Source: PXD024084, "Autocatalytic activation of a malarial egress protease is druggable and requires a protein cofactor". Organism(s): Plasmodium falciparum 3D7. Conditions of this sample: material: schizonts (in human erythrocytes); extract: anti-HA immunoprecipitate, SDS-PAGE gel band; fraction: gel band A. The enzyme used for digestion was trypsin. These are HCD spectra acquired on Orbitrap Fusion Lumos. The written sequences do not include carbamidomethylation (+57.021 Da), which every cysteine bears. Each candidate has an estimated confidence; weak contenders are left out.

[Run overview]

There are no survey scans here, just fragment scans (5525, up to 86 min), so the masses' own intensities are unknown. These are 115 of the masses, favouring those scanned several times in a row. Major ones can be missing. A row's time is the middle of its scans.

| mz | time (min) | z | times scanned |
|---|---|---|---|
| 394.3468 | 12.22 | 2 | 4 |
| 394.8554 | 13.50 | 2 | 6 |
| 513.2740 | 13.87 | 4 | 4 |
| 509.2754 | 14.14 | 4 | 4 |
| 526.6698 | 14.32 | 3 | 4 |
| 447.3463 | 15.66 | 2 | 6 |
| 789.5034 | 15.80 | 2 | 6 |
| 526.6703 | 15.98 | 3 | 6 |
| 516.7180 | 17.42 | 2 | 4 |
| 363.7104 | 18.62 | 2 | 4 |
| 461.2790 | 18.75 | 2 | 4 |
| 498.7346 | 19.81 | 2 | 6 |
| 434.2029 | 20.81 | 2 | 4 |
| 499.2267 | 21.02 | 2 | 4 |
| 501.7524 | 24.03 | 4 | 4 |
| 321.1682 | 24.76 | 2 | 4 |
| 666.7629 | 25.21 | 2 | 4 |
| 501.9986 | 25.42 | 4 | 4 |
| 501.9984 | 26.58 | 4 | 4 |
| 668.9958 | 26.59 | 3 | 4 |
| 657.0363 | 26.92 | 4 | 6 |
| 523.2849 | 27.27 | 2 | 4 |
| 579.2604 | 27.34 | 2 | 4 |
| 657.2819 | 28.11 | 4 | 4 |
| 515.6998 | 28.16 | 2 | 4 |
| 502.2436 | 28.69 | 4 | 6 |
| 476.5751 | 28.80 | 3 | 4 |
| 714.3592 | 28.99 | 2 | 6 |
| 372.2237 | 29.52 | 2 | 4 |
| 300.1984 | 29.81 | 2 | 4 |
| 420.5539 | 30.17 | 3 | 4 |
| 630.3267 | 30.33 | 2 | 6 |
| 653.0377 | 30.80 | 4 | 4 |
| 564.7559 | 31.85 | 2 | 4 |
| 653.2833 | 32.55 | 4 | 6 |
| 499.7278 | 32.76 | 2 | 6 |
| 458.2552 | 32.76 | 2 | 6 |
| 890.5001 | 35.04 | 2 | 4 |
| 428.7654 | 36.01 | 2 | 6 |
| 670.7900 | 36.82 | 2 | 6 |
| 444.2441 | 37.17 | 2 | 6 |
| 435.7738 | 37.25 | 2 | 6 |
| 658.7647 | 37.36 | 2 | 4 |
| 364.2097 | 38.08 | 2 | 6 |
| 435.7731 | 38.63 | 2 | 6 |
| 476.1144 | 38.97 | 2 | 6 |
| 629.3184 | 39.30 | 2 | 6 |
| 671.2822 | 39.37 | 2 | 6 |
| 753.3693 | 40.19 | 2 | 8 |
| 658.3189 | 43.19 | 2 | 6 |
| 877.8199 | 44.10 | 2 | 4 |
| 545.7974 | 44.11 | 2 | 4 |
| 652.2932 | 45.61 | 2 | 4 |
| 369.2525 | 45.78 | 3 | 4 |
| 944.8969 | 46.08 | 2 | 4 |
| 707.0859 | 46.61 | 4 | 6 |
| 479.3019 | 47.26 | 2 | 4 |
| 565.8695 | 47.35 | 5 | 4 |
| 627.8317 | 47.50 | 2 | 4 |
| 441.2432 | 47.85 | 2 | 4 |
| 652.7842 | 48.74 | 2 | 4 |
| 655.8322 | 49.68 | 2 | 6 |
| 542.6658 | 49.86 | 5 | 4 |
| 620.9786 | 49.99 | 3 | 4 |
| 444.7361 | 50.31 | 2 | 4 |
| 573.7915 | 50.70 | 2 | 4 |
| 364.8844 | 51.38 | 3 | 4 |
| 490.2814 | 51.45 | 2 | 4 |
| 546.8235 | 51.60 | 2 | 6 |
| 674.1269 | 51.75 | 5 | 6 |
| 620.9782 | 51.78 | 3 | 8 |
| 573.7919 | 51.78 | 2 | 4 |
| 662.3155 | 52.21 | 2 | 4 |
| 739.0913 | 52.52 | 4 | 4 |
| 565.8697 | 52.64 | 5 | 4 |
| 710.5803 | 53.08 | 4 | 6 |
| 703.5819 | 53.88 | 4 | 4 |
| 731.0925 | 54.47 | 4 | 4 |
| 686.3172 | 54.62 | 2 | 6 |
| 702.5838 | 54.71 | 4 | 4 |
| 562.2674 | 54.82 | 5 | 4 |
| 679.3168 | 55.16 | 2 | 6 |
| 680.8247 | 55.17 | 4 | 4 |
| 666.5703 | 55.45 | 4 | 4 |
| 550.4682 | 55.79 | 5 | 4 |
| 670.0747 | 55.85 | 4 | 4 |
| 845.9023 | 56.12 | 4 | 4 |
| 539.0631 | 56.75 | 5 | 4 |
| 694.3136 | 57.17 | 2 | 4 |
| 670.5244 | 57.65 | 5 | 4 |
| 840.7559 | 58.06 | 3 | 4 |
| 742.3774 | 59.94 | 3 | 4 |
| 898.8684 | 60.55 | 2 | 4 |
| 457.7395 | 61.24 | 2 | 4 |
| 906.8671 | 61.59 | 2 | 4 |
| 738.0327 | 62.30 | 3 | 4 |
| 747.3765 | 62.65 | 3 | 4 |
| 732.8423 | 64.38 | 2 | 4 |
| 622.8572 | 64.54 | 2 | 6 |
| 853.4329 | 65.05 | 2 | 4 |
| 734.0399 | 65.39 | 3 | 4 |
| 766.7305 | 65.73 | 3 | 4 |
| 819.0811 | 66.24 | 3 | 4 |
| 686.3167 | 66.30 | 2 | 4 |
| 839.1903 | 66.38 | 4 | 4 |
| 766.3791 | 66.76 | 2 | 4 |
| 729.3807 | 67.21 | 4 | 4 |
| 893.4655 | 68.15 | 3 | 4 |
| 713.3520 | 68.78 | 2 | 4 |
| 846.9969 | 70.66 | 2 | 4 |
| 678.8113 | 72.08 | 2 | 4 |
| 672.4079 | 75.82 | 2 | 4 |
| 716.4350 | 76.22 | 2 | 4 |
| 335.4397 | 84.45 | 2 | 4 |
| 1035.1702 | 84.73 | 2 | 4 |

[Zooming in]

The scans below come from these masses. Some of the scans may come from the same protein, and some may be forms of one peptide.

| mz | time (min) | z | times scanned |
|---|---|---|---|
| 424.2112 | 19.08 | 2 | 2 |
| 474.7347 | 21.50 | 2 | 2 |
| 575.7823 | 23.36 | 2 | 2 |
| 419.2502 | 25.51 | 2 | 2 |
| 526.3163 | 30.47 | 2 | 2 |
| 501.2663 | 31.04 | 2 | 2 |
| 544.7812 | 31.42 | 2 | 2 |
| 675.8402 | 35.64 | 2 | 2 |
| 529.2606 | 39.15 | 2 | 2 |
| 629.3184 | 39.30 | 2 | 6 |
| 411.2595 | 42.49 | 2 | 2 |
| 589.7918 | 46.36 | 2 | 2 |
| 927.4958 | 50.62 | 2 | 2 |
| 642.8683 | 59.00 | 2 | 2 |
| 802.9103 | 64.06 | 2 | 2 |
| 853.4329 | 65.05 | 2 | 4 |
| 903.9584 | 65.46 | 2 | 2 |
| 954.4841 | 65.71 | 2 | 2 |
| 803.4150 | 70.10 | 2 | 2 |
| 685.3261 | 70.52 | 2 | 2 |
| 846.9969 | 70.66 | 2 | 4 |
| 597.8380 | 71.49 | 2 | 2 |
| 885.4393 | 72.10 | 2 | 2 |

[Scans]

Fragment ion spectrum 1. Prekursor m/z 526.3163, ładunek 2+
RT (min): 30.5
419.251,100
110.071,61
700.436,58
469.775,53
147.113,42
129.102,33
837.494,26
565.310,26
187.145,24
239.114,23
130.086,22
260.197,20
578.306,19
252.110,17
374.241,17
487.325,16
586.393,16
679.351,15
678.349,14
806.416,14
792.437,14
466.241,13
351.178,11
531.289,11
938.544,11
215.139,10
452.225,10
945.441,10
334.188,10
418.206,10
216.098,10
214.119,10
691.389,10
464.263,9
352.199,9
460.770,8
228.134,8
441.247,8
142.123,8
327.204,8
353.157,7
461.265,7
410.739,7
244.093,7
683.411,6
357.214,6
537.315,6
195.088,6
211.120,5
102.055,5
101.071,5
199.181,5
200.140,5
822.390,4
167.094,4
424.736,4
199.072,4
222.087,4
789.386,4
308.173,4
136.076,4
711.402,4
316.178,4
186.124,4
Peptide call: ITHNVLNLK, near certain
Annotation: 147.113 = y1, 260.197 = y2, 374.241 = y3, 487.325 = y4, 586.393 = y5, 700.436 = y6, 837.494 = y7, 419.251 = y7^2+, 938.544 = y8, 469.775 = y8^2+, 215.139 = b2, 352.199 = b3, 466.241 = b4, 565.310 = b5, 792.437 = b7, 129.102 = y1-H2O, 130.086 = y1-NH3, 357.214 = y3-NH3, 683.411 = y6-NH3, 410.739 = y7-NH3^2+, 460.770 = y8-H2O^2+, 461.265 = y8-NH3^2+, 334.188 = b3-H2O, 187.145 = a2, 537.315 = a5, 186.124 = internal NV-CO, 200.140 = internal LN-CO, 211.120 = internal TH-CO, 214.119 = internal NV, 228.134 = internal LN, 239.114 = internal TH, 252.110 = internal HN, 327.204 = internal NVL, 351.178 = internal HNV, 353.157 = internal THN, 441.247 = internal NVLN, 452.225 = internal THNV, 464.263 = internal HNVL, 110.071 = imm H

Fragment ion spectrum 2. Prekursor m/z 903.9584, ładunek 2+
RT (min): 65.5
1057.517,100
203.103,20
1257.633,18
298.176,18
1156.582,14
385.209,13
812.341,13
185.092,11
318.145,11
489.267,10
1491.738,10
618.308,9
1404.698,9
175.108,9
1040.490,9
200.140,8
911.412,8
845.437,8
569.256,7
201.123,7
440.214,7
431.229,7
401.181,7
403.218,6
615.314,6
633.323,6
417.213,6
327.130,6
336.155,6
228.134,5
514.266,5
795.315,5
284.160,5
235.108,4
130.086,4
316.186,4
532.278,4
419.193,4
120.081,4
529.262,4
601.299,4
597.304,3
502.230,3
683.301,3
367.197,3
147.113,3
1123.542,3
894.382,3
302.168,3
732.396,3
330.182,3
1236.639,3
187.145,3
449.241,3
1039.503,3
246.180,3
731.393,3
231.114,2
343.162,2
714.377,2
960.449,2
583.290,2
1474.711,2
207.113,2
Peptide call: TTISFTVPDNLENEVK, near certain
Annotation: 147.113 = y1, 246.180 = y2, 489.267 = y4, 618.308 = y5, 731.393 = y6, 845.437 = y7, 1057.517 = y9, 529.262 = y9^2+, 1156.582 = y10, 1257.633 = y11, 1404.698 = y12, 1491.738 = y13, 203.103 = b2, 316.186 = b3, 403.218 = b4, 130.086 = y1-NH3, 1039.503 = y9-H2O, 1040.490 = y9-NH3, 1474.711 = y13-NH3, 185.092 = b2-H2O, 298.176 = b3-H2O, 385.209 = b4-H2O, 532.278 = b5-H2O, 633.323 = b6-H2O, 732.396 = b7-H2O, 175.108 = a2, 200.140 = internal NL-CO, 201.123 = internal IS, 207.113 = internal SF-CO, 228.134 = internal NL, 235.108 = internal SF, 318.145 = internal SFT-H2O, 327.130 = internal PDN, 336.155 = internal SFT, 343.162 = internal DNL, 440.214 = internal PDNL, 449.241 = internal TISF, 569.256 = internal PDNLE, 683.301 = internal PDNLEN, 120.081 = imm F

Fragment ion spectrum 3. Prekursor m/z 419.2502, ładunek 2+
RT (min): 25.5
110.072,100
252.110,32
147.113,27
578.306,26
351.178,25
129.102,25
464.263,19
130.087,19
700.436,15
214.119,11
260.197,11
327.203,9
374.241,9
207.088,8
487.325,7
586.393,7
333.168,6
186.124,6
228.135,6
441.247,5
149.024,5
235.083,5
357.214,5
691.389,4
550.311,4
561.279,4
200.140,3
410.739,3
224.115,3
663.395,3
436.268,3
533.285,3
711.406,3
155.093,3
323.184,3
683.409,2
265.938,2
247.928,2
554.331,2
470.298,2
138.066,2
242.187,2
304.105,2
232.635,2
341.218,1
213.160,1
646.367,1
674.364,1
Against scan 1, the neutral mass is about 214.13 Da lighter. The peaks in common include that scan's y1, y2, y3, y4, y5 and y6. Shifted by that mass: that scan's b4 to 252.110 (b2 here), b5 to 351.178 (b3 here), b7 to 578.306 (b5 here).
Peptide call: HNVLNLK, near certain
Annotation: 147.113 = y1, 260.197 = y2, 374.241 = y3, 487.325 = y4, 586.393 = y5, 700.436 = y6, 252.110 = b2, 351.178 = b3, 464.263 = b4, 232.635 = b4^2+, 578.306 = b5, 691.389 = b6, 129.102 = y1-H2O, 130.087 = y1-NH3, 242.187 = y2-H2O, 357.214 = y3-NH3, 470.298 = y4-NH3, 683.409 = y6-NH3, 235.083 = b2-NH3, 333.168 = b3-H2O, 561.279 = b5-NH3, 674.364 = b6-NH3, 224.115 = a2, 323.184 = a3, 436.268 = a4, 550.311 = a5, 663.395 = a6, 410.739 = parent-NH3^2+, 186.124 = internal NV-CO, 200.140 = internal LN-CO, 213.160 = internal VL, 214.119 = internal NV, 228.135 = internal LN, 327.203 = internal NVL, 341.218 = internal LNL, 441.247 = internal NVLN, 110.072 = imm H

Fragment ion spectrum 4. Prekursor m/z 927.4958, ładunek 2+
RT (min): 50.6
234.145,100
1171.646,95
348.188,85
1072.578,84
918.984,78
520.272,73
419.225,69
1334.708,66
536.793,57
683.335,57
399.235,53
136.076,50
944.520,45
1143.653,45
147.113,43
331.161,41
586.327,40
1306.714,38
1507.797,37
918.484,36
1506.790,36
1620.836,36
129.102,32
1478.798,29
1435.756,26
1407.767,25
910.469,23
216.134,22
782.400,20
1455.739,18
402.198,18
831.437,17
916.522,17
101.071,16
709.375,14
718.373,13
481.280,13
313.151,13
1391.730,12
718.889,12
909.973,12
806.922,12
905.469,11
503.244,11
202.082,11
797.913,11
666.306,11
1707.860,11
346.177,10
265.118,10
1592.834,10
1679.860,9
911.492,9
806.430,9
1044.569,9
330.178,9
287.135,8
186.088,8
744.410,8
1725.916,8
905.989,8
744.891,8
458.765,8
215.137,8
Peptide call: LERPFTSIQVYTANSK, very likely
Annotation: 147.113 = y1, 234.145 = y2, 348.188 = y3, 419.225 = y4, 520.272 = y5, 683.335 = y6, 782.400 = y7, 910.469 = y8, 1455.739 = y13, 806.430 = y14^2+, 399.235 = b3, 744.410 = b6, 831.437 = b7, 944.520 = b8, 1072.578 = b9, 536.793 = b9^2+, 1171.646 = b10, 586.327 = b10^2+, 1334.708 = b11, 1435.756 = b12, 1506.790 = b13, 1620.836 = b14, 1707.860 = b15, 129.102 = y1-H2O, 216.134 = y2-H2O, 330.178 = y3-H2O, 331.161 = y3-NH3, 402.198 = y4-NH3, 503.244 = y5-NH3, 666.306 = y6-NH3, 797.913 = y14-NH3^2+, 709.375 = b12-H2O^2+, 744.891 = b13-H2O^2+, 215.137 = a2, 916.522 = a8, 1143.653 = a10, 1306.714 = a11, 1407.767 = a12, 1478.798 = a13, 1592.834 = a14, 918.484 = parent-H2O^2+, 918.984 = parent-NH3^2+, 186.088 = internal AN, 202.082 = internal NS, 265.118 = internal YT, 287.135 = internal TAN, 346.177 = internal PFT, 101.071 = imm Q, 136.076 = imm Y, 1507.797 = b13 M+1

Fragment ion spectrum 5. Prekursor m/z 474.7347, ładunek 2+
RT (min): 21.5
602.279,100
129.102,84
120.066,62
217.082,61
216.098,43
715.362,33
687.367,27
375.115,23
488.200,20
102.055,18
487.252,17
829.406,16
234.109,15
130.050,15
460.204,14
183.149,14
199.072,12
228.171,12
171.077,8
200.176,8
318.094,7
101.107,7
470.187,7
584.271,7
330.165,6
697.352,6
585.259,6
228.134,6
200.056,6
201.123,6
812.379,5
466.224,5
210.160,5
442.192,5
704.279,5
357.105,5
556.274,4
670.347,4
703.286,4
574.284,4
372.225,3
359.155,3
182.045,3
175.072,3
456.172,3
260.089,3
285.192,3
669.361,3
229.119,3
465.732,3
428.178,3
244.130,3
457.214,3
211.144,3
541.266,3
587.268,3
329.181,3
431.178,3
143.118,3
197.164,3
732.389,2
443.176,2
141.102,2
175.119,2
Peptide call: KVGSDDLNT, near certain
Annotation: 120.066 = y1, 234.109 = y2, 228.171 = b2, 285.192 = b3, 372.225 = b4, 487.252 = b5, 244.130 = b5^2+, 602.279 = b6, 715.362 = b7, 829.406 = b8, 102.055 = y1-H2O, 216.098 = y2-H2O, 217.082 = y2-NH3, 329.181 = y3-H2O, 330.165 = y3-NH3, 703.286 = y7-H2O, 704.279 = y7-NH3, 210.160 = b2-H2O, 211.144 = b2-NH3, 584.271 = b6-H2O, 697.352 = b7-H2O, 812.379 = b8-NH3, 101.107 = a1, 200.176 = a2, 574.284 = a6, 687.367 = a7, 465.732 = parent-H2O^2+, 466.224 = parent-NH3^2+, 201.123 = internal DL-CO, 228.134 = internal LN, 229.119 = internal DL, 260.089 = internal GSD, 318.094 = internal SDD, 359.155 = internal VGSD, 375.115 = internal GSDD, 431.178 = internal SDDL

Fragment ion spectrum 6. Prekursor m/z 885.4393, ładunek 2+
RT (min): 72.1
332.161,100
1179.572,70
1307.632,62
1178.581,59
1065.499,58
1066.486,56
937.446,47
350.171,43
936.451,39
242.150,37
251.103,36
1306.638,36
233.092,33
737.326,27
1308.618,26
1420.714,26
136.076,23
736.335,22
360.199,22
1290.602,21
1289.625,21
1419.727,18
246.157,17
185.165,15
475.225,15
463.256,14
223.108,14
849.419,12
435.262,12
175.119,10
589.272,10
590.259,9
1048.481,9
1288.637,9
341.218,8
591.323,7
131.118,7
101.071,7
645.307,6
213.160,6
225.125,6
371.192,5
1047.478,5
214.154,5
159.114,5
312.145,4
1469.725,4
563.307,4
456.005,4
Peptide call: YSVIQLESLFNDNAR selected as M+1, toss-up; or YSVIQ(+0.98)LESLFNDNAR, long shot
Annotation for the first candidate: 175.119 = y1, 246.157 = y2, 360.199 = y3, 475.225 = y4, 589.272 = y5, 736.335 = y6, 849.419 = y7, 936.451 = y8, 1065.499 = y9, 1178.581 = y10, 1306.638 = y11, 1419.727 = y12, 251.103 = b2, 350.171 = b3, 463.256 = b4, 1047.478 = y9-H2O, 1048.481 = y9-NH3, 1288.637 = y11-H2O, 1289.625 = y11-NH3, 645.307 = y11-NH3^2+, 233.092 = b2-H2O, 332.161 = b3-H2O, 223.108 = a2, 435.262 = a4, 185.165 = internal VI-CO, 213.160 = internal VI, 214.154 = internal IQ-CO, 242.150 = internal IQ, 341.218 = internal VIQ, 371.192 = internal QLE, 101.071 = imm Q, 136.076 = imm Y, 1307.632 = y11 M+1

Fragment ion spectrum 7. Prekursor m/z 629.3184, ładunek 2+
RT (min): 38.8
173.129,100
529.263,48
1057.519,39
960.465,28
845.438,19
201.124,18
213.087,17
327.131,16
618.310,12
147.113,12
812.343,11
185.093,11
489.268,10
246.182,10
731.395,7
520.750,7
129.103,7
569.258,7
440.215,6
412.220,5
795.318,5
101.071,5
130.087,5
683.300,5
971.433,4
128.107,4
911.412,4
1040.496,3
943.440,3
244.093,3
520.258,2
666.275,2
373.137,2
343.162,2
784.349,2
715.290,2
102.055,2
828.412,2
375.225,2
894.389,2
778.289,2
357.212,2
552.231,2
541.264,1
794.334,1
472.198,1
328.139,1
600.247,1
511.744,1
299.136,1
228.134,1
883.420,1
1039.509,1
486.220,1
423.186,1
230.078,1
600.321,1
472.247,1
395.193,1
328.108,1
Compared with scan 2, this peptide measures about 549.28 Da lighter. Shared peaks include that scan's y1, y2, y4, y5, y6, y7, y9 and y9^2+.
Peptide call: TVPDNLENEVK, near certain
Annotation: 147.113 = y1, 246.182 = y2, 375.225 = y3, 489.268 = y4, 618.310 = y5, 731.395 = y6, 845.438 = y7, 960.465 = y8, 1057.519 = y9, 529.263 = y9^2+, 201.124 = b2, 883.420 = b8, 129.103 = y1-H2O, 130.087 = y1-NH3, 357.212 = y3-H2O, 828.412 = y7-NH3, 943.440 = y8-NH3, 1039.509 = y9-H2O, 1040.496 = y9-NH3, 520.258 = y9-H2O^2+, 520.750 = y9-NH3^2+, 395.193 = b4-H2O, 173.129 = a2, 185.093 = internal PD-CO, 213.087 = internal PD, 228.134 = internal NL, 230.078 = internal DN, 244.093 = internal EN, 327.131 = internal PDN, 343.162 = internal DNL, 373.137 = internal ENE, 440.215 = internal PDNL, 486.220 = internal LENE, 569.258 = internal PDNLE, 683.300 = internal PDNLEN, 102.055 = imm E

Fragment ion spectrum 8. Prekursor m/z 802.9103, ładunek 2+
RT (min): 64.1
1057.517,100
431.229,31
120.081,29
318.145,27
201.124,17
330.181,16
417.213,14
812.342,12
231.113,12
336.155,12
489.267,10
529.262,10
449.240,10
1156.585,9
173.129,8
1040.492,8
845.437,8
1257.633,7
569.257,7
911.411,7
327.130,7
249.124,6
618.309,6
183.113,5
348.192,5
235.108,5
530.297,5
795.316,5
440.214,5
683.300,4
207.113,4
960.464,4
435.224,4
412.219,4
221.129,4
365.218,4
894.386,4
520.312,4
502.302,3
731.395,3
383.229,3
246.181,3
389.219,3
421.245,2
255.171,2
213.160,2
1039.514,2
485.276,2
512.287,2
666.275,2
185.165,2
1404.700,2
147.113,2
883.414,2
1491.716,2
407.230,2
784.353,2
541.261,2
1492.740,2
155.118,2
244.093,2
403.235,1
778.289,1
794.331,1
Against scan 2, this peptide measures about 202.10 Da lighter. Shared peaks include that scan's y5, y6, y7, y9, y9^2+, y10, y11 and y12. Shifted by that mass: that scan's b4 to 201.124 (b2 here).
Peptide call: ISFTVPDNLENEVK, near certain
Annotation: 147.113 = y1, 246.181 = y2, 489.267 = y4, 618.309 = y5, 731.395 = y6, 845.437 = y7, 960.464 = y8, 1057.517 = y9, 529.262 = y9^2+, 1156.585 = y10, 1257.633 = y11, 1404.700 = y12, 201.124 = b2, 348.192 = b3, 449.240 = b4, 1039.514 = y9-H2O, 1040.492 = y9-NH3, 183.113 = b2-H2O, 330.181 = b3-H2O, 431.229 = b4-H2O, 530.297 = b5-H2O, 173.129 = a2, 421.245 = a4, 207.113 = internal SF-CO, 221.129 = internal FT-CO, 231.113 = internal FT-H2O, 235.108 = internal SF, 244.093 = internal EN, 249.124 = internal FT, 318.145 = internal SFT-H2O, 327.130 = internal PDN, 336.155 = internal SFT, 435.224 = internal SFTV, 440.214 = internal PDNL, 569.257 = internal PDNLE, 683.300 = internal PDNLEN, 120.081 = imm F

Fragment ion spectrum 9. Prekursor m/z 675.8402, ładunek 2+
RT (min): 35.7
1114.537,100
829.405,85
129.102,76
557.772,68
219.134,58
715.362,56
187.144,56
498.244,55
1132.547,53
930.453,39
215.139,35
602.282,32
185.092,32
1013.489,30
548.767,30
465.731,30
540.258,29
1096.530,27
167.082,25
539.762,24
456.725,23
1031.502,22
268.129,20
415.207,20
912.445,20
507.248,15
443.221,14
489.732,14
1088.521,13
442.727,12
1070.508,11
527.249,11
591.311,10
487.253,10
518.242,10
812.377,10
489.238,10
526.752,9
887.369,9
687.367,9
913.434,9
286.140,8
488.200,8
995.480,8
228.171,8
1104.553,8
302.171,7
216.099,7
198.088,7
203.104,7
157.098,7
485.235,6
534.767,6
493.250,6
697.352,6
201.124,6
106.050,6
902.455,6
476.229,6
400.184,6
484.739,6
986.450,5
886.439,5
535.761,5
Relative to scan 5, the neutral mass is about 402.21 Da heavier. The peaks in common include that scan's b2, b5, b6, b7 and b8.
Peptide call: KVGSDDLNTTTIS, near certain
Annotation: 106.050 = y1, 219.134 = y2, 228.171 = b2, 487.253 = b5, 602.282 = b6, 715.362 = b7, 829.405 = b8, 415.207 = b8^2+, 930.453 = b9, 465.731 = b9^2+, 1031.502 = b10, 1132.547 = b11, 201.124 = y2-H2O, 302.171 = y3-H2O, 697.352 = b7-H2O, 812.377 = b8-NH3, 912.445 = b9-H2O, 913.434 = b9-NH3, 456.725 = b9-H2O^2+, 1013.489 = b10-H2O, 507.248 = b10-H2O^2+, 1114.537 = b11-H2O, 557.772 = b11-H2O^2+, 687.367 = a7, 902.455 = a9, 1104.553 = a11, 129.102 = internal VG-CO, 157.098 = internal VG, 185.092 = internal TT-H2O, 187.144 = internal TI-CO, 198.088 = internal NT-H2O, 203.104 = internal TT, 215.139 = internal TI, 216.099 = internal NT

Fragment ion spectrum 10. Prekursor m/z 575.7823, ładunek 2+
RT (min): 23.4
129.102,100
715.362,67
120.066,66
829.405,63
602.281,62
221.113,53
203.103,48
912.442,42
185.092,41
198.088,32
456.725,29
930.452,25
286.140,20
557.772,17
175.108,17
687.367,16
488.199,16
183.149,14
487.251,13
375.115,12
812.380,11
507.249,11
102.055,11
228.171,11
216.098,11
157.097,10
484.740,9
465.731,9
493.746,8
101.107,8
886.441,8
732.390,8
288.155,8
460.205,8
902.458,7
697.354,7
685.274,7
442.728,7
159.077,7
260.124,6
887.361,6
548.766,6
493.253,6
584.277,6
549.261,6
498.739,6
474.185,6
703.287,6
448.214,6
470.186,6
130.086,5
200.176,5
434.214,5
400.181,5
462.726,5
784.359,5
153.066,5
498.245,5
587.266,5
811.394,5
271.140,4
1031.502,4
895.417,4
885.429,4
Against scan 9, the neutral mass is about 200.12 Da lighter. The peaks in common include scan 9's b2, b5, b6, b7, b8, b9, b9^2+ and b10.
Peptide call: KVGSDDLNTTT, near certain
Annotation: 120.066 = y1, 221.113 = y2, 228.171 = b2, 487.251 = b5, 602.281 = b6, 715.362 = b7, 829.405 = b8, 930.452 = b9, 465.731 = b9^2+, 1031.502 = b10, 102.055 = y1-H2O, 203.103 = y2-H2O, 697.354 = b7-H2O, 811.394 = b8-H2O, 812.380 = b8-NH3, 912.442 = b9-H2O, 456.725 = b9-H2O^2+, 507.249 = b10-H2O^2+, 101.107 = a1, 200.176 = a2, 687.367 = a7, 902.458 = a9, 129.102 = internal VG-CO, 157.097 = internal VG, 198.088 = internal NT-H2O, 216.098 = internal NT, 375.115 = internal GSDD

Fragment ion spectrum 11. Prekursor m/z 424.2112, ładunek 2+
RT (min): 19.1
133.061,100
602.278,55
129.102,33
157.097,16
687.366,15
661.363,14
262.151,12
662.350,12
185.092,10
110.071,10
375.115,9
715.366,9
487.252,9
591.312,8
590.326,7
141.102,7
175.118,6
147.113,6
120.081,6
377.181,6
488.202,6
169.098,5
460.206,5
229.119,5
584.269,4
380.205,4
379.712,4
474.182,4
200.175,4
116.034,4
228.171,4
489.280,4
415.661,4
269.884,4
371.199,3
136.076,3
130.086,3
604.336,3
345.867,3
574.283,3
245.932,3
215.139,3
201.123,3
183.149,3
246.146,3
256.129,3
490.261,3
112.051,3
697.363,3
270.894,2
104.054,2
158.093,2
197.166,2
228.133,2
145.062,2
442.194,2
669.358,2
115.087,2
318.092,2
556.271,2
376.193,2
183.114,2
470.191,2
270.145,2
Compared with scan 5, the neutral mass is about 101.05 Da lighter. Recurring here: scan 5's b2, b5, b6 and b7. Shifted by that mass: that scan's y2 to 133.061 (y1 here).
Peptide call: KVGSDDLN, very likely
Annotation: 133.061 = y1, 246.146 = y2, 228.171 = b2, 487.252 = b5, 602.278 = b6, 715.366 = b7, 116.034 = y1-NH3, 228.133 = y2-H2O, 229.119 = y2-NH3, 584.269 = b6-H2O, 200.175 = a2, 574.283 = a6, 687.366 = a7, 129.102 = internal VG-CO, 145.062 = internal GS, 157.097 = internal VG, 318.092 = internal SDD, 375.115 = internal GSDD

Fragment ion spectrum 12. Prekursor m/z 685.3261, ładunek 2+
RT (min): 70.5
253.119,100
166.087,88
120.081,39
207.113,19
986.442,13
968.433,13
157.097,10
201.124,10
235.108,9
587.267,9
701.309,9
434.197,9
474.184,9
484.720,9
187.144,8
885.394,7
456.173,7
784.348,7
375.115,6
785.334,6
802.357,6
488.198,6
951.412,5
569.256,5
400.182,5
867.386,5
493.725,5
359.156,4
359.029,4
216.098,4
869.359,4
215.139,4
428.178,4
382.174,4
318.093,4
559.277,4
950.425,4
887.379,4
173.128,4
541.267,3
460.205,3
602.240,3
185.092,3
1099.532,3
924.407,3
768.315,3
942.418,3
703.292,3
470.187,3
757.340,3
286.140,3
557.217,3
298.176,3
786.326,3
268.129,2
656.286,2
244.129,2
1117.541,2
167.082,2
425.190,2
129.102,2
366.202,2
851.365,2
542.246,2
Peptide call: VGSDDLNTTTISF, near certain
Annotation: 166.087 = y1, 253.119 = y2, 366.202 = y3, 157.097 = b2, 244.129 = b3, 359.156 = b4, 474.184 = b5, 587.267 = b6, 701.309 = b7, 802.357 = b8, 1117.541 = b11, 235.108 = y2-H2O, 456.173 = b5-H2O, 569.256 = b6-H2O, 784.348 = b8-H2O, 785.334 = b8-NH3, 885.394 = b9-H2O, 986.442 = b10-H2O, 1099.532 = b11-H2O, 129.102 = a2, 173.128 = internal IS-CO, 187.144 = internal TI-CO, 201.124 = internal IS, 215.139 = internal TI, 216.098 = internal NT, 318.093 = internal SDD, 375.115 = internal GSDD, 120.081 = imm F

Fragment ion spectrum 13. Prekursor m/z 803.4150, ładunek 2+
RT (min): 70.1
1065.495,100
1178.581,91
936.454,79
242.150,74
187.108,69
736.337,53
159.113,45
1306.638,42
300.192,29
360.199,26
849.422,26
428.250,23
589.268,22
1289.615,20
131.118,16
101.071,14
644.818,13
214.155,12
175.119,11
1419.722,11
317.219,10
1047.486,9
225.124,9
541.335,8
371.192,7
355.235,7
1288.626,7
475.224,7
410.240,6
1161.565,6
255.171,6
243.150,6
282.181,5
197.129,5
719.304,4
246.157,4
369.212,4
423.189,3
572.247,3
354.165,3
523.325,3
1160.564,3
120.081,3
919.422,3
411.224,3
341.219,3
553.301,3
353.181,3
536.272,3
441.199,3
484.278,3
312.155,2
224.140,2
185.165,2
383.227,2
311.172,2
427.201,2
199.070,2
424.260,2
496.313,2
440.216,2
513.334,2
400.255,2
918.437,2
Peptide call: SVIQLESLFNDNAR, near certain
Annotation: 175.119 = y1, 246.157 = y2, 360.199 = y3, 475.224 = y4, 589.268 = y5, 736.337 = y6, 849.422 = y7, 936.454 = y8, 1065.495 = y9, 1178.581 = y10, 1306.638 = y11, 1419.722 = y12, 187.108 = b2, 300.192 = b3, 428.250 = b4, 541.335 = b5, 572.247 = y5-NH3, 719.304 = y6-NH3, 918.437 = y8-H2O, 919.422 = y8-NH3, 1047.486 = y9-H2O, 1160.564 = y10-H2O, 1288.626 = y11-H2O, 1289.615 = y11-NH3, 644.818 = y11-H2O^2+, 282.181 = b3-H2O, 410.240 = b4-H2O, 411.224 = b4-NH3, 523.325 = b5-H2O, 159.113 = a2, 400.255 = a4, 214.155 = internal IQ-CO, 242.150 = internal IQ, 341.219 = internal VIQ, 353.181 = internal QLE-H2O, 355.235 = internal IQL, 371.192 = internal QLE, 484.278 = internal IQLE, 101.071 = imm Q, 120.081 = imm F

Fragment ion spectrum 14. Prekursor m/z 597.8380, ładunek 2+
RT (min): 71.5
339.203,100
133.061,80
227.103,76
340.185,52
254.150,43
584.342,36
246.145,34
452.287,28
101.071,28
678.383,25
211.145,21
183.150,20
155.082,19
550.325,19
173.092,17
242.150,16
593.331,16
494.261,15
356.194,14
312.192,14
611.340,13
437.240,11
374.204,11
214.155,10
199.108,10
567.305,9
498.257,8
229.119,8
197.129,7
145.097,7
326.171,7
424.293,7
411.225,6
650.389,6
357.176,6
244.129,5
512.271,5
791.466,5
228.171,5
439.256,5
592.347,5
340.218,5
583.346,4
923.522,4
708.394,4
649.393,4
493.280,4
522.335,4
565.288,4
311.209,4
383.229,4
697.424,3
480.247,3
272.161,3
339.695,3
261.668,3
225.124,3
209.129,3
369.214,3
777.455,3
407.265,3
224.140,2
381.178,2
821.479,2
Peptide call: ATVPEIPIQIN, near certain
Annotation: 133.061 = y1, 246.145 = y2, 374.204 = y3, 584.342 = y5, 697.424 = y6, 923.522 = y8, 173.092 = b2, 272.161 = b3, 369.214 = b4, 498.257 = b5, 611.340 = b6, 708.394 = b7, 821.479 = b8, 229.119 = y2-NH3, 356.194 = y3-H2O, 357.176 = y3-NH3, 155.082 = b2-H2O, 254.150 = b3-H2O, 480.247 = b5-H2O, 593.331 = b6-H2O, 145.097 = a2, 583.346 = a6, 326.171 = internal VPE, 339.203 = internal PIQ, 340.185 = internal PEI, 437.240 = internal PEIP, 439.256 = internal VPEI, 452.287 = internal IPIQ, 550.325 = internal PEIPI, 678.383 = internal PEIPIQ, 101.071 = imm Q

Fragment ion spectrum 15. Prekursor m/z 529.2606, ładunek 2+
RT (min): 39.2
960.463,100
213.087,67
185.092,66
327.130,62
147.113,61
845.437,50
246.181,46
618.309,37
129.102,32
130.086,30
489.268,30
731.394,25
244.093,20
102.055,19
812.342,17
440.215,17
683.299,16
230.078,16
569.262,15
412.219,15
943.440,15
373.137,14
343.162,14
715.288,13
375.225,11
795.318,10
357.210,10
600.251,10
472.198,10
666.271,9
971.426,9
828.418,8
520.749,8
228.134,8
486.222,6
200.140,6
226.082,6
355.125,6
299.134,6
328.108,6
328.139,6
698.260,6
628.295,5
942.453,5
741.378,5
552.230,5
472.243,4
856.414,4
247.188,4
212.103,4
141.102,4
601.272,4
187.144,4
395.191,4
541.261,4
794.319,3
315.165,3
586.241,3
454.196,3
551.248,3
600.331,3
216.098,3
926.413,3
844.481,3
Compared with scan 7, the neutral mass is about 200.12 Da lighter. Recurring here: that scan's y1, y2, y3, y4, y5, y6, y7 and y8. Shifted by that mass: that scan's b8 to 683.299 (b6 here).
Peptide call: PDNLENEVK, near certain
Annotation: 147.113 = y1, 246.181 = y2, 375.225 = y3, 489.268 = y4, 618.309 = y5, 731.394 = y6, 845.437 = y7, 960.463 = y8, 213.087 = b2, 327.130 = b3, 440.215 = b4, 569.262 = b5, 683.299 = b6, 812.342 = b7, 129.102 = y1-H2O, 130.086 = y1-NH3, 357.210 = y3-H2O, 472.243 = y4-NH3, 828.418 = y7-NH3, 942.453 = y8-H2O, 943.440 = y8-NH3, 551.248 = b5-H2O, 552.230 = b5-NH3, 666.271 = b6-NH3, 795.318 = b7-NH3, 185.092 = a2, 299.134 = a3, 412.219 = a4, 541.261 = a5, 520.749 = parent-NH3^2+, 200.140 = internal NL-CO, 216.098 = internal EN-CO, 226.082 = internal EN-H2O, 228.134 = internal NL, 230.078 = internal DN, 244.093 = internal EN, 343.162 = internal DNL, 355.125 = internal ENE-H2O, 373.137 = internal ENE, 486.222 = internal LENE, 102.055 = imm E

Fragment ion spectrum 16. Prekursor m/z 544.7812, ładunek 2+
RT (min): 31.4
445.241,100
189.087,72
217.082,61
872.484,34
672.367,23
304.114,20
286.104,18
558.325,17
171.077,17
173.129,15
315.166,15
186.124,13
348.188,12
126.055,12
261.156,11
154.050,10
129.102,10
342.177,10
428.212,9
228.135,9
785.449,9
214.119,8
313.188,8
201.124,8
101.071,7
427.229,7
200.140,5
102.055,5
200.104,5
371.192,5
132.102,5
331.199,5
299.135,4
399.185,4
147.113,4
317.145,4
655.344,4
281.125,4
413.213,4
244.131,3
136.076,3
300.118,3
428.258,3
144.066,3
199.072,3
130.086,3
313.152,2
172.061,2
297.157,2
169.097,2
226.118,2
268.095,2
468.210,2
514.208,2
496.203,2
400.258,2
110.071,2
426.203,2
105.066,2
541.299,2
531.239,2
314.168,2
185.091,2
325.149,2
Peptide call: SESLNLPSNK, near certain
Annotation: 147.113 = y1, 261.156 = y2, 348.188 = y3, 445.241 = y4, 558.325 = y5, 672.367 = y6, 785.449 = y7, 872.484 = y8, 217.082 = b2, 304.114 = b3, 531.239 = b5, 129.102 = y1-H2O, 130.086 = y1-NH3, 244.131 = y2-NH3, 427.229 = y4-H2O, 428.212 = y4-NH3, 541.299 = y5-NH3, 655.344 = y6-NH3, 199.072 = b2-H2O, 286.104 = b3-H2O, 399.185 = b4-H2O, 189.087 = a2, 173.129 = internal SL-CO, 185.091 = internal PS, 200.140 = internal LN-CO, 201.124 = internal SL, 228.135 = internal LN, 281.125 = internal PSN-H2O, 297.157 = internal SLN-H2O, 299.135 = internal PSN, 315.166 = internal SLN, 102.055 = imm E

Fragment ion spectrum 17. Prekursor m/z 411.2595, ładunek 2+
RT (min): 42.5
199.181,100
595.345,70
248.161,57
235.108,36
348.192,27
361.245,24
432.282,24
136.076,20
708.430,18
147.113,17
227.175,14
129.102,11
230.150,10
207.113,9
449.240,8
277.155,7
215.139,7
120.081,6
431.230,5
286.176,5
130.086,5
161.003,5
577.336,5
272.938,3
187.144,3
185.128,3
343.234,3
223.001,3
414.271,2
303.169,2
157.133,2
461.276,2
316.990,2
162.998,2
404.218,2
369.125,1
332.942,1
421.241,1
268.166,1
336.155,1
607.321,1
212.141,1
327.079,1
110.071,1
Peptide call: LIYALTK, near certain
Annotation: 147.113 = y1, 248.161 = y2, 361.245 = y3, 432.282 = y4, 595.345 = y5, 708.430 = y6, 227.175 = b2, 461.276 = b4, 129.102 = y1-H2O, 130.086 = y1-NH3, 230.150 = y2-H2O, 343.234 = y3-H2O, 414.271 = y4-H2O, 577.336 = y5-H2O, 199.181 = a2, 157.133 = internal AL-CO, 185.128 = internal AL, 187.144 = internal LT-CO, 207.113 = internal YA-CO, 215.139 = internal LT, 235.108 = internal YA, 268.166 = internal ALT-H2O, 277.155 = internal IY, 286.176 = internal ALT, 348.192 = internal IYA, 449.240 = internal YALT, 136.076 = imm Y

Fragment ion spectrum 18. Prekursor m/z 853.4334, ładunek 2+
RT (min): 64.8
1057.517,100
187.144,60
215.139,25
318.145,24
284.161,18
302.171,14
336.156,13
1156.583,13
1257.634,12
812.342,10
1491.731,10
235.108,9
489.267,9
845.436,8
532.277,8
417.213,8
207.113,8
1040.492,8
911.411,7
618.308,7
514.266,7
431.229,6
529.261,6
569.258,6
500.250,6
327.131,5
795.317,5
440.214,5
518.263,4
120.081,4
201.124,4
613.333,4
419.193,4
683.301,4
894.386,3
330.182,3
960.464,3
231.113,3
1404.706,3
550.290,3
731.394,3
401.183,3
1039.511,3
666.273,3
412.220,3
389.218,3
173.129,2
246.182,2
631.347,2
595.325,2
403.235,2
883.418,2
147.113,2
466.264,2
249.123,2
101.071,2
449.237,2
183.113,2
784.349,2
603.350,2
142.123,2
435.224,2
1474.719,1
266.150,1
Compared with scan 8, this peptide measures about 101.05 Da heavier. Shared peaks include that scan's y6, y7, y8, y9, y9^2+, y10, y11 and y12. Shifted by that mass: that scan's b2 to 302.171 (b3 here), b3 to 449.237 (b4 here), b4 to 550.290 (b5 here).
Peptide call: TISFTVPDNLENEVK, near certain
Annotation: 147.113 = y1, 246.182 = y2, 489.267 = y4, 618.308 = y5, 731.394 = y6, 845.436 = y7, 960.464 = y8, 1057.517 = y9, 529.261 = y9^2+, 1156.583 = y10, 1257.634 = y11, 1404.706 = y12, 1491.731 = y13, 215.139 = b2, 302.171 = b3, 449.237 = b4, 550.290 = b5, 1039.511 = y9-H2O, 1040.492 = y9-NH3, 1474.719 = y13-NH3, 284.161 = b3-H2O, 431.229 = b4-H2O, 532.277 = b5-H2O, 631.347 = b6-H2O, 187.144 = a2, 173.129 = internal IS-CO, 183.113 = internal IS-H2O, 201.124 = internal IS, 207.113 = internal SF-CO, 231.113 = internal FT-H2O, 235.108 = internal SF, 249.123 = internal FT, 318.145 = internal SFT-H2O, 327.131 = internal PDN, 336.156 = internal SFT, 435.224 = internal SFTV, 440.214 = internal PDNL, 569.258 = internal PDNLE, 683.301 = internal PDNLEN, 120.081 = imm F

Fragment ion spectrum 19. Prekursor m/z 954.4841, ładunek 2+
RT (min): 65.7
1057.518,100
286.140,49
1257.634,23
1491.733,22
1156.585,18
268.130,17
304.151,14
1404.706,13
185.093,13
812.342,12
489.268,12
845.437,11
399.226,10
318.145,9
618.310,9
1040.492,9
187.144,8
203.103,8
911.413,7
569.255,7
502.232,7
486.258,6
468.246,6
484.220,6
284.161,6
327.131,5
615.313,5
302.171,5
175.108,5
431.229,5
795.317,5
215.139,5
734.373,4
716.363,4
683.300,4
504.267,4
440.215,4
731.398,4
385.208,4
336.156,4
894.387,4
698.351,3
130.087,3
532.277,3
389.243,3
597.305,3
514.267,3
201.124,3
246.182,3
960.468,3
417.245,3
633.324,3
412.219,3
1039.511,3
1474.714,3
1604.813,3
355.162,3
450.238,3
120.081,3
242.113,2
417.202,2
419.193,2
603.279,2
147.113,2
Relative to scan 2, the neutral mass is about 101.05 Da heavier. The peaks in common include that scan's y5, y6, y7, y9, y10, y11, y12 and y13. Shifted by that mass: scan 2's b4 to 504.267 (b5 here).
Peptide call: TTTISFTVPDNLENEVK, near certain
Annotation: 147.113 = y1, 246.182 = y2, 489.268 = y4, 618.310 = y5, 731.398 = y6, 845.437 = y7, 960.468 = y8, 1057.518 = y9, 1156.585 = y10, 1257.634 = y11, 1404.706 = y12, 1491.733 = y13, 1604.813 = y14, 203.103 = b2, 304.151 = b3, 504.267 = b5, 130.087 = y1-NH3, 1039.511 = y9-H2O, 1040.492 = y9-NH3, 1474.714 = y13-NH3, 185.093 = b2-H2O, 286.140 = b3-H2O, 399.226 = b4-H2O, 486.258 = b5-H2O, 633.324 = b6-H2O, 734.373 = b7-H2O, 175.108 = a2, 187.144 = internal TI-CO, 201.124 = internal IS, 215.139 = internal TI, 284.161 = internal TIS-H2O, 302.171 = internal TIS, 318.145 = internal SFT-H2O, 327.131 = internal PDN, 336.156 = internal SFT, 440.215 = internal PDNL, 569.255 = internal PDNLE, 683.300 = internal PDNLEN, 120.081 = imm F

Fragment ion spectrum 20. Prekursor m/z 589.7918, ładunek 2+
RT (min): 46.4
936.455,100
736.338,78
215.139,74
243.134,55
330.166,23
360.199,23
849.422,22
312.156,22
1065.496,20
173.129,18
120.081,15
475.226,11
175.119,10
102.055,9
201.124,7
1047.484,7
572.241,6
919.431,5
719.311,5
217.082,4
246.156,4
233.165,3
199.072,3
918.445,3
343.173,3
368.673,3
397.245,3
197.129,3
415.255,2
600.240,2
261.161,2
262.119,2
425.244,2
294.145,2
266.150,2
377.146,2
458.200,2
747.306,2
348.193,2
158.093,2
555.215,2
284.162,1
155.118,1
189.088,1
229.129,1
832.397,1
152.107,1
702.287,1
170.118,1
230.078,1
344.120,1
Against scan 13, this peptide measures about 427.25 Da lighter. Recurring here: scan 13's y1, y2, y3, y4, y6, y7, y8 and y9.
Peptide call: LESLFNDNAR, near certain
Annotation: 175.119 = y1, 246.156 = y2, 360.199 = y3, 475.226 = y4, 736.338 = y6, 368.673 = y6^2+, 849.422 = y7, 936.455 = y8, 1065.496 = y9, 243.134 = b2, 330.166 = b3, 158.093 = y1-NH3, 229.129 = y2-NH3, 343.173 = y3-NH3, 458.200 = y4-NH3, 572.241 = y5-NH3, 719.311 = y6-NH3, 832.397 = y7-NH3, 918.445 = y8-H2O, 919.431 = y8-NH3, 1047.484 = y9-H2O, 312.156 = b3-H2O, 425.244 = b4-H2O, 215.139 = a2, 173.129 = internal SL-CO, 189.088 = internal ES-CO, 199.072 = internal ES-H2O, 201.124 = internal SL, 217.082 = internal ES, 230.078 = internal ND, 233.165 = internal LF-CO, 261.161 = internal LF, 262.119 = internal FN, 344.120 = internal NDN, 348.193 = internal SLF, 377.146 = internal FND, 102.055 = imm E, 120.081 = imm F

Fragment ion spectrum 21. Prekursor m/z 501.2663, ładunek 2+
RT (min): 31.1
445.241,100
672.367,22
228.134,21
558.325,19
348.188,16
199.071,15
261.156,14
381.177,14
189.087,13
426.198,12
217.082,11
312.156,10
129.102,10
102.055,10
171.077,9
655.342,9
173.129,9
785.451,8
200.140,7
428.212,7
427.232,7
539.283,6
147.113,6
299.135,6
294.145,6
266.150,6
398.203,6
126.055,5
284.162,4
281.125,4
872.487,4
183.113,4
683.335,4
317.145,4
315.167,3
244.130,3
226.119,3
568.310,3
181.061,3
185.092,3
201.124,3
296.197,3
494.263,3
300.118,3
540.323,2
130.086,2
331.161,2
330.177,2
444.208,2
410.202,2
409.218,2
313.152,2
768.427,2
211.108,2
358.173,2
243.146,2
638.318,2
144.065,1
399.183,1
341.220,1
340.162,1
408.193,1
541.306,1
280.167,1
Against scan 16, this peptide measures about 87.03 Da lighter. Recurring here: that scan's y1, y2, y3, y4, y5, y6, y7 and y8. Shifted by that mass: scan 16's b3 to 217.082 (b2 here), b5 to 444.208 (b4 here).
Peptide call: ESLNLPSNK, near certain
Annotation: 147.113 = y1, 261.156 = y2, 348.188 = y3, 445.241 = y4, 558.325 = y5, 672.367 = y6, 785.451 = y7, 872.487 = y8, 217.082 = b2, 444.208 = b4, 129.102 = y1-H2O, 130.086 = y1-NH3, 243.146 = y2-H2O, 244.130 = y2-NH3, 330.177 = y3-H2O, 331.161 = y3-NH3, 427.232 = y4-H2O, 428.212 = y4-NH3, 655.342 = y6-NH3, 768.427 = y7-NH3, 199.071 = b2-H2O, 312.156 = b3-H2O, 426.198 = b4-H2O, 539.283 = b5-H2O, 102.055 = a1, 189.087 = a2, 173.129 = internal SL-CO, 183.113 = internal SL-H2O, 185.092 = internal PS, 200.140 = internal LN-CO, 201.124 = internal SL, 228.134 = internal LN, 281.125 = internal PSN-H2O, 299.135 = internal PSN, 315.167 = internal SLN, 341.220 = internal LNL

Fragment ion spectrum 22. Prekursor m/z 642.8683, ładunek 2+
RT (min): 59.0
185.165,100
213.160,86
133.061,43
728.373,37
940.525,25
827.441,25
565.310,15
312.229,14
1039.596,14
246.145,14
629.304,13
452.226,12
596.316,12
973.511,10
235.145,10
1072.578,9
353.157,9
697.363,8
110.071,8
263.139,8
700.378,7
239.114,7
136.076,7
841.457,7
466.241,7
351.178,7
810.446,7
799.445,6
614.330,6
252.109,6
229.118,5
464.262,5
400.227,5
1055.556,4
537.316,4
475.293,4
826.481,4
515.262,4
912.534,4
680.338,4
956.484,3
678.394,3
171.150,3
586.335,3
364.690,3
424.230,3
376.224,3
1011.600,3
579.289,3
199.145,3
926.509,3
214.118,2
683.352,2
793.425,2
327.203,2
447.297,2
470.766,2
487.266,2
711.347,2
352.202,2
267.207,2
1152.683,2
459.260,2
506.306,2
Peptide call: LVVYITHNVLN, near certain
Annotation: 133.061 = y1, 246.145 = y2, 459.260 = y4, 596.316 = y5, 697.363 = y6, 810.446 = y7, 973.511 = y8, 1072.578 = y9, 213.160 = b2, 312.229 = b3, 475.293 = b4, 826.481 = b7, 940.525 = b8, 470.766 = b8^2+, 1039.596 = b9, 1152.683 = b10, 229.118 = y2-NH3, 327.203 = y3-H2O, 579.289 = y5-NH3, 680.338 = y6-NH3, 793.425 = y7-NH3, 956.484 = y8-NH3, 1055.556 = y9-NH3, 185.165 = a2, 447.297 = a4, 912.534 = a8, 1011.600 = a9, 171.150 = internal VV-CO, 199.145 = internal VV, 214.118 = internal NV, 235.145 = internal VY-CO, 239.114 = internal TH, 252.109 = internal HN, 263.139 = internal VY, 351.178 = internal HNV, 353.157 = internal THN, 376.224 = internal VYI, 452.226 = internal THNV, 464.262 = internal HNVL, 466.241 = internal ITHN, 515.262 = internal YITH, 110.071 = imm H, 136.076 = imm Y

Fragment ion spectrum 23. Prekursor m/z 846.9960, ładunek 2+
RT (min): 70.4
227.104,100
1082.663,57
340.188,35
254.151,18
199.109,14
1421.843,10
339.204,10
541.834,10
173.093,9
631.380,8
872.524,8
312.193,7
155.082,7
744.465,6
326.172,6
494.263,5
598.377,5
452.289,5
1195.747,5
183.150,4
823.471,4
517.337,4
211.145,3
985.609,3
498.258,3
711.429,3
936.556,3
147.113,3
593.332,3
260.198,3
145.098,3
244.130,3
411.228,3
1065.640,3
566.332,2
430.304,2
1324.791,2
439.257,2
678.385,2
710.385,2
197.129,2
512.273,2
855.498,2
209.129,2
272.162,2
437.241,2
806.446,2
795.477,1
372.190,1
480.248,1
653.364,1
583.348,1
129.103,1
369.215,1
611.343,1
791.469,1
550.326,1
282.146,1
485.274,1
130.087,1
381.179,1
Against scan 14, the neutral mass is about 498.32 Da heavier. Recurring here: that scan's b2, b3, b4, b5 and b6. Moved by the same mass: scan 14's y1 to 631.380 (y6 here), y2 to 744.465 (y7 here), y3 to 872.524 (y8 here), y5 to 1082.663 (y10 here), y6 to 1195.747 (y11 here).
Peptide call: ATVPEIPIQINSGLLK, near certain
Annotation: 147.113 = y1, 260.198 = y2, 430.304 = y4, 517.337 = y5, 631.380 = y6, 744.465 = y7, 872.524 = y8, 985.609 = y9, 1082.663 = y10, 541.834 = y10^2+, 1195.747 = y11, 598.377 = y11^2+, 1324.791 = y12, 1421.843 = y13, 711.429 = y13^2+, 173.093 = b2, 272.162 = b3, 369.215 = b4, 498.258 = b5, 611.343 = b6, 129.103 = y1-H2O, 130.087 = y1-NH3, 855.498 = y8-NH3, 1065.640 = y10-NH3, 155.082 = b2-H2O, 254.151 = b3-H2O, 480.248 = b5-H2O, 593.332 = b6-H2O, 145.098 = a2, 583.348 = a6, 183.150 = internal IP-CO, 197.129 = internal VP, 199.109 = internal PE-CO, 211.145 = internal IP, 227.104 = internal PE, 326.172 = internal VPE, 339.204 = internal PIQ, 340.188 = internal PEI, 372.190 = internal INSG, 437.241 = internal PEIP, 439.257 = internal VPEI, 452.289 = internal IPIQ, 550.326 = internal PEIPI, 566.332 = internal PIQIN, 653.364 = internal PIQINS, 678.385 = internal PEIPIQ

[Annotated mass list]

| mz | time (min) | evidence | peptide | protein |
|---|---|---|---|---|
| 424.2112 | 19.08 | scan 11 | KVGSDDLN | SERA6 |
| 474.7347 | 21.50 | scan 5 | KVGSDDLNT | SERA6 |
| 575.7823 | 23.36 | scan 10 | KVGSDDLNTTT | SERA6 |
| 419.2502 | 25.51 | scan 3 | HNVLNLK | SERA6 |
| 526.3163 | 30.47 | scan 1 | ITHNVLNLK | SERA6 |
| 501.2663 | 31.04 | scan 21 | ESLNLPSNK | SERA6 |
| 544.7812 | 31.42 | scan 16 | SESLNLPSNK | SERA6 |
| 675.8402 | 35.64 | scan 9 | KVGSDDLNTTTIS | SERA6 |
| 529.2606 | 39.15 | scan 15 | PDNLENEVK | SERA6 |
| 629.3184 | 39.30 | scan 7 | TVPDNLENEVK | SERA6 |
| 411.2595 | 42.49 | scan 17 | LIYALTK | SERA6 |
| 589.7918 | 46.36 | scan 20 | LESLFNDNAR | SERA6 |
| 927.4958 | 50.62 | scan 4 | LERPFTSIQVYTANSK | SERA6 |
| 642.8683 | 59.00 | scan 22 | LVVYITHNVLN | SERA6 |
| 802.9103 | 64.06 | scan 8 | ISFTVPDNLENEVK | SERA6 |
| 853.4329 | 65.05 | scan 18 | TISFTVPDNLENEVK | SERA6 |
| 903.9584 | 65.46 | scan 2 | TTISFTVPDNLENEVK | SERA6 |
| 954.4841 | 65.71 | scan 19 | TTTISFTVPDNLENEVK | SERA6 |
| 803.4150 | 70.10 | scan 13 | SVIQLESLFNDNAR | SERA6 |
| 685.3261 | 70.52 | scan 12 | VGSDDLNTTTISF | SERA6 |
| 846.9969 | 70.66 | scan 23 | ATVPEIPIQINSGLLK | SERA6 |
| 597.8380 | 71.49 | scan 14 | ATVPEIPIQIN | SERA6 |
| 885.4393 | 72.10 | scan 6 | YSVIQLESLFNDNAR selected as M+1 (uncertain) | SERA6 |

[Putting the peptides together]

- Scans 1, 2, 3, 4, 5, 6, 7, 8, 9, 10, 11, 12, 13, 14, 15, 16, 17, 18, 19, 20, 21, 22 and 23: 23 peptides of Serine-repeat antigen protein 6 (SERA6, Q9TY96). These scans cover residues 57-91, 164-179, 203-224, 245-257 and 282-297 of its 1031 residues.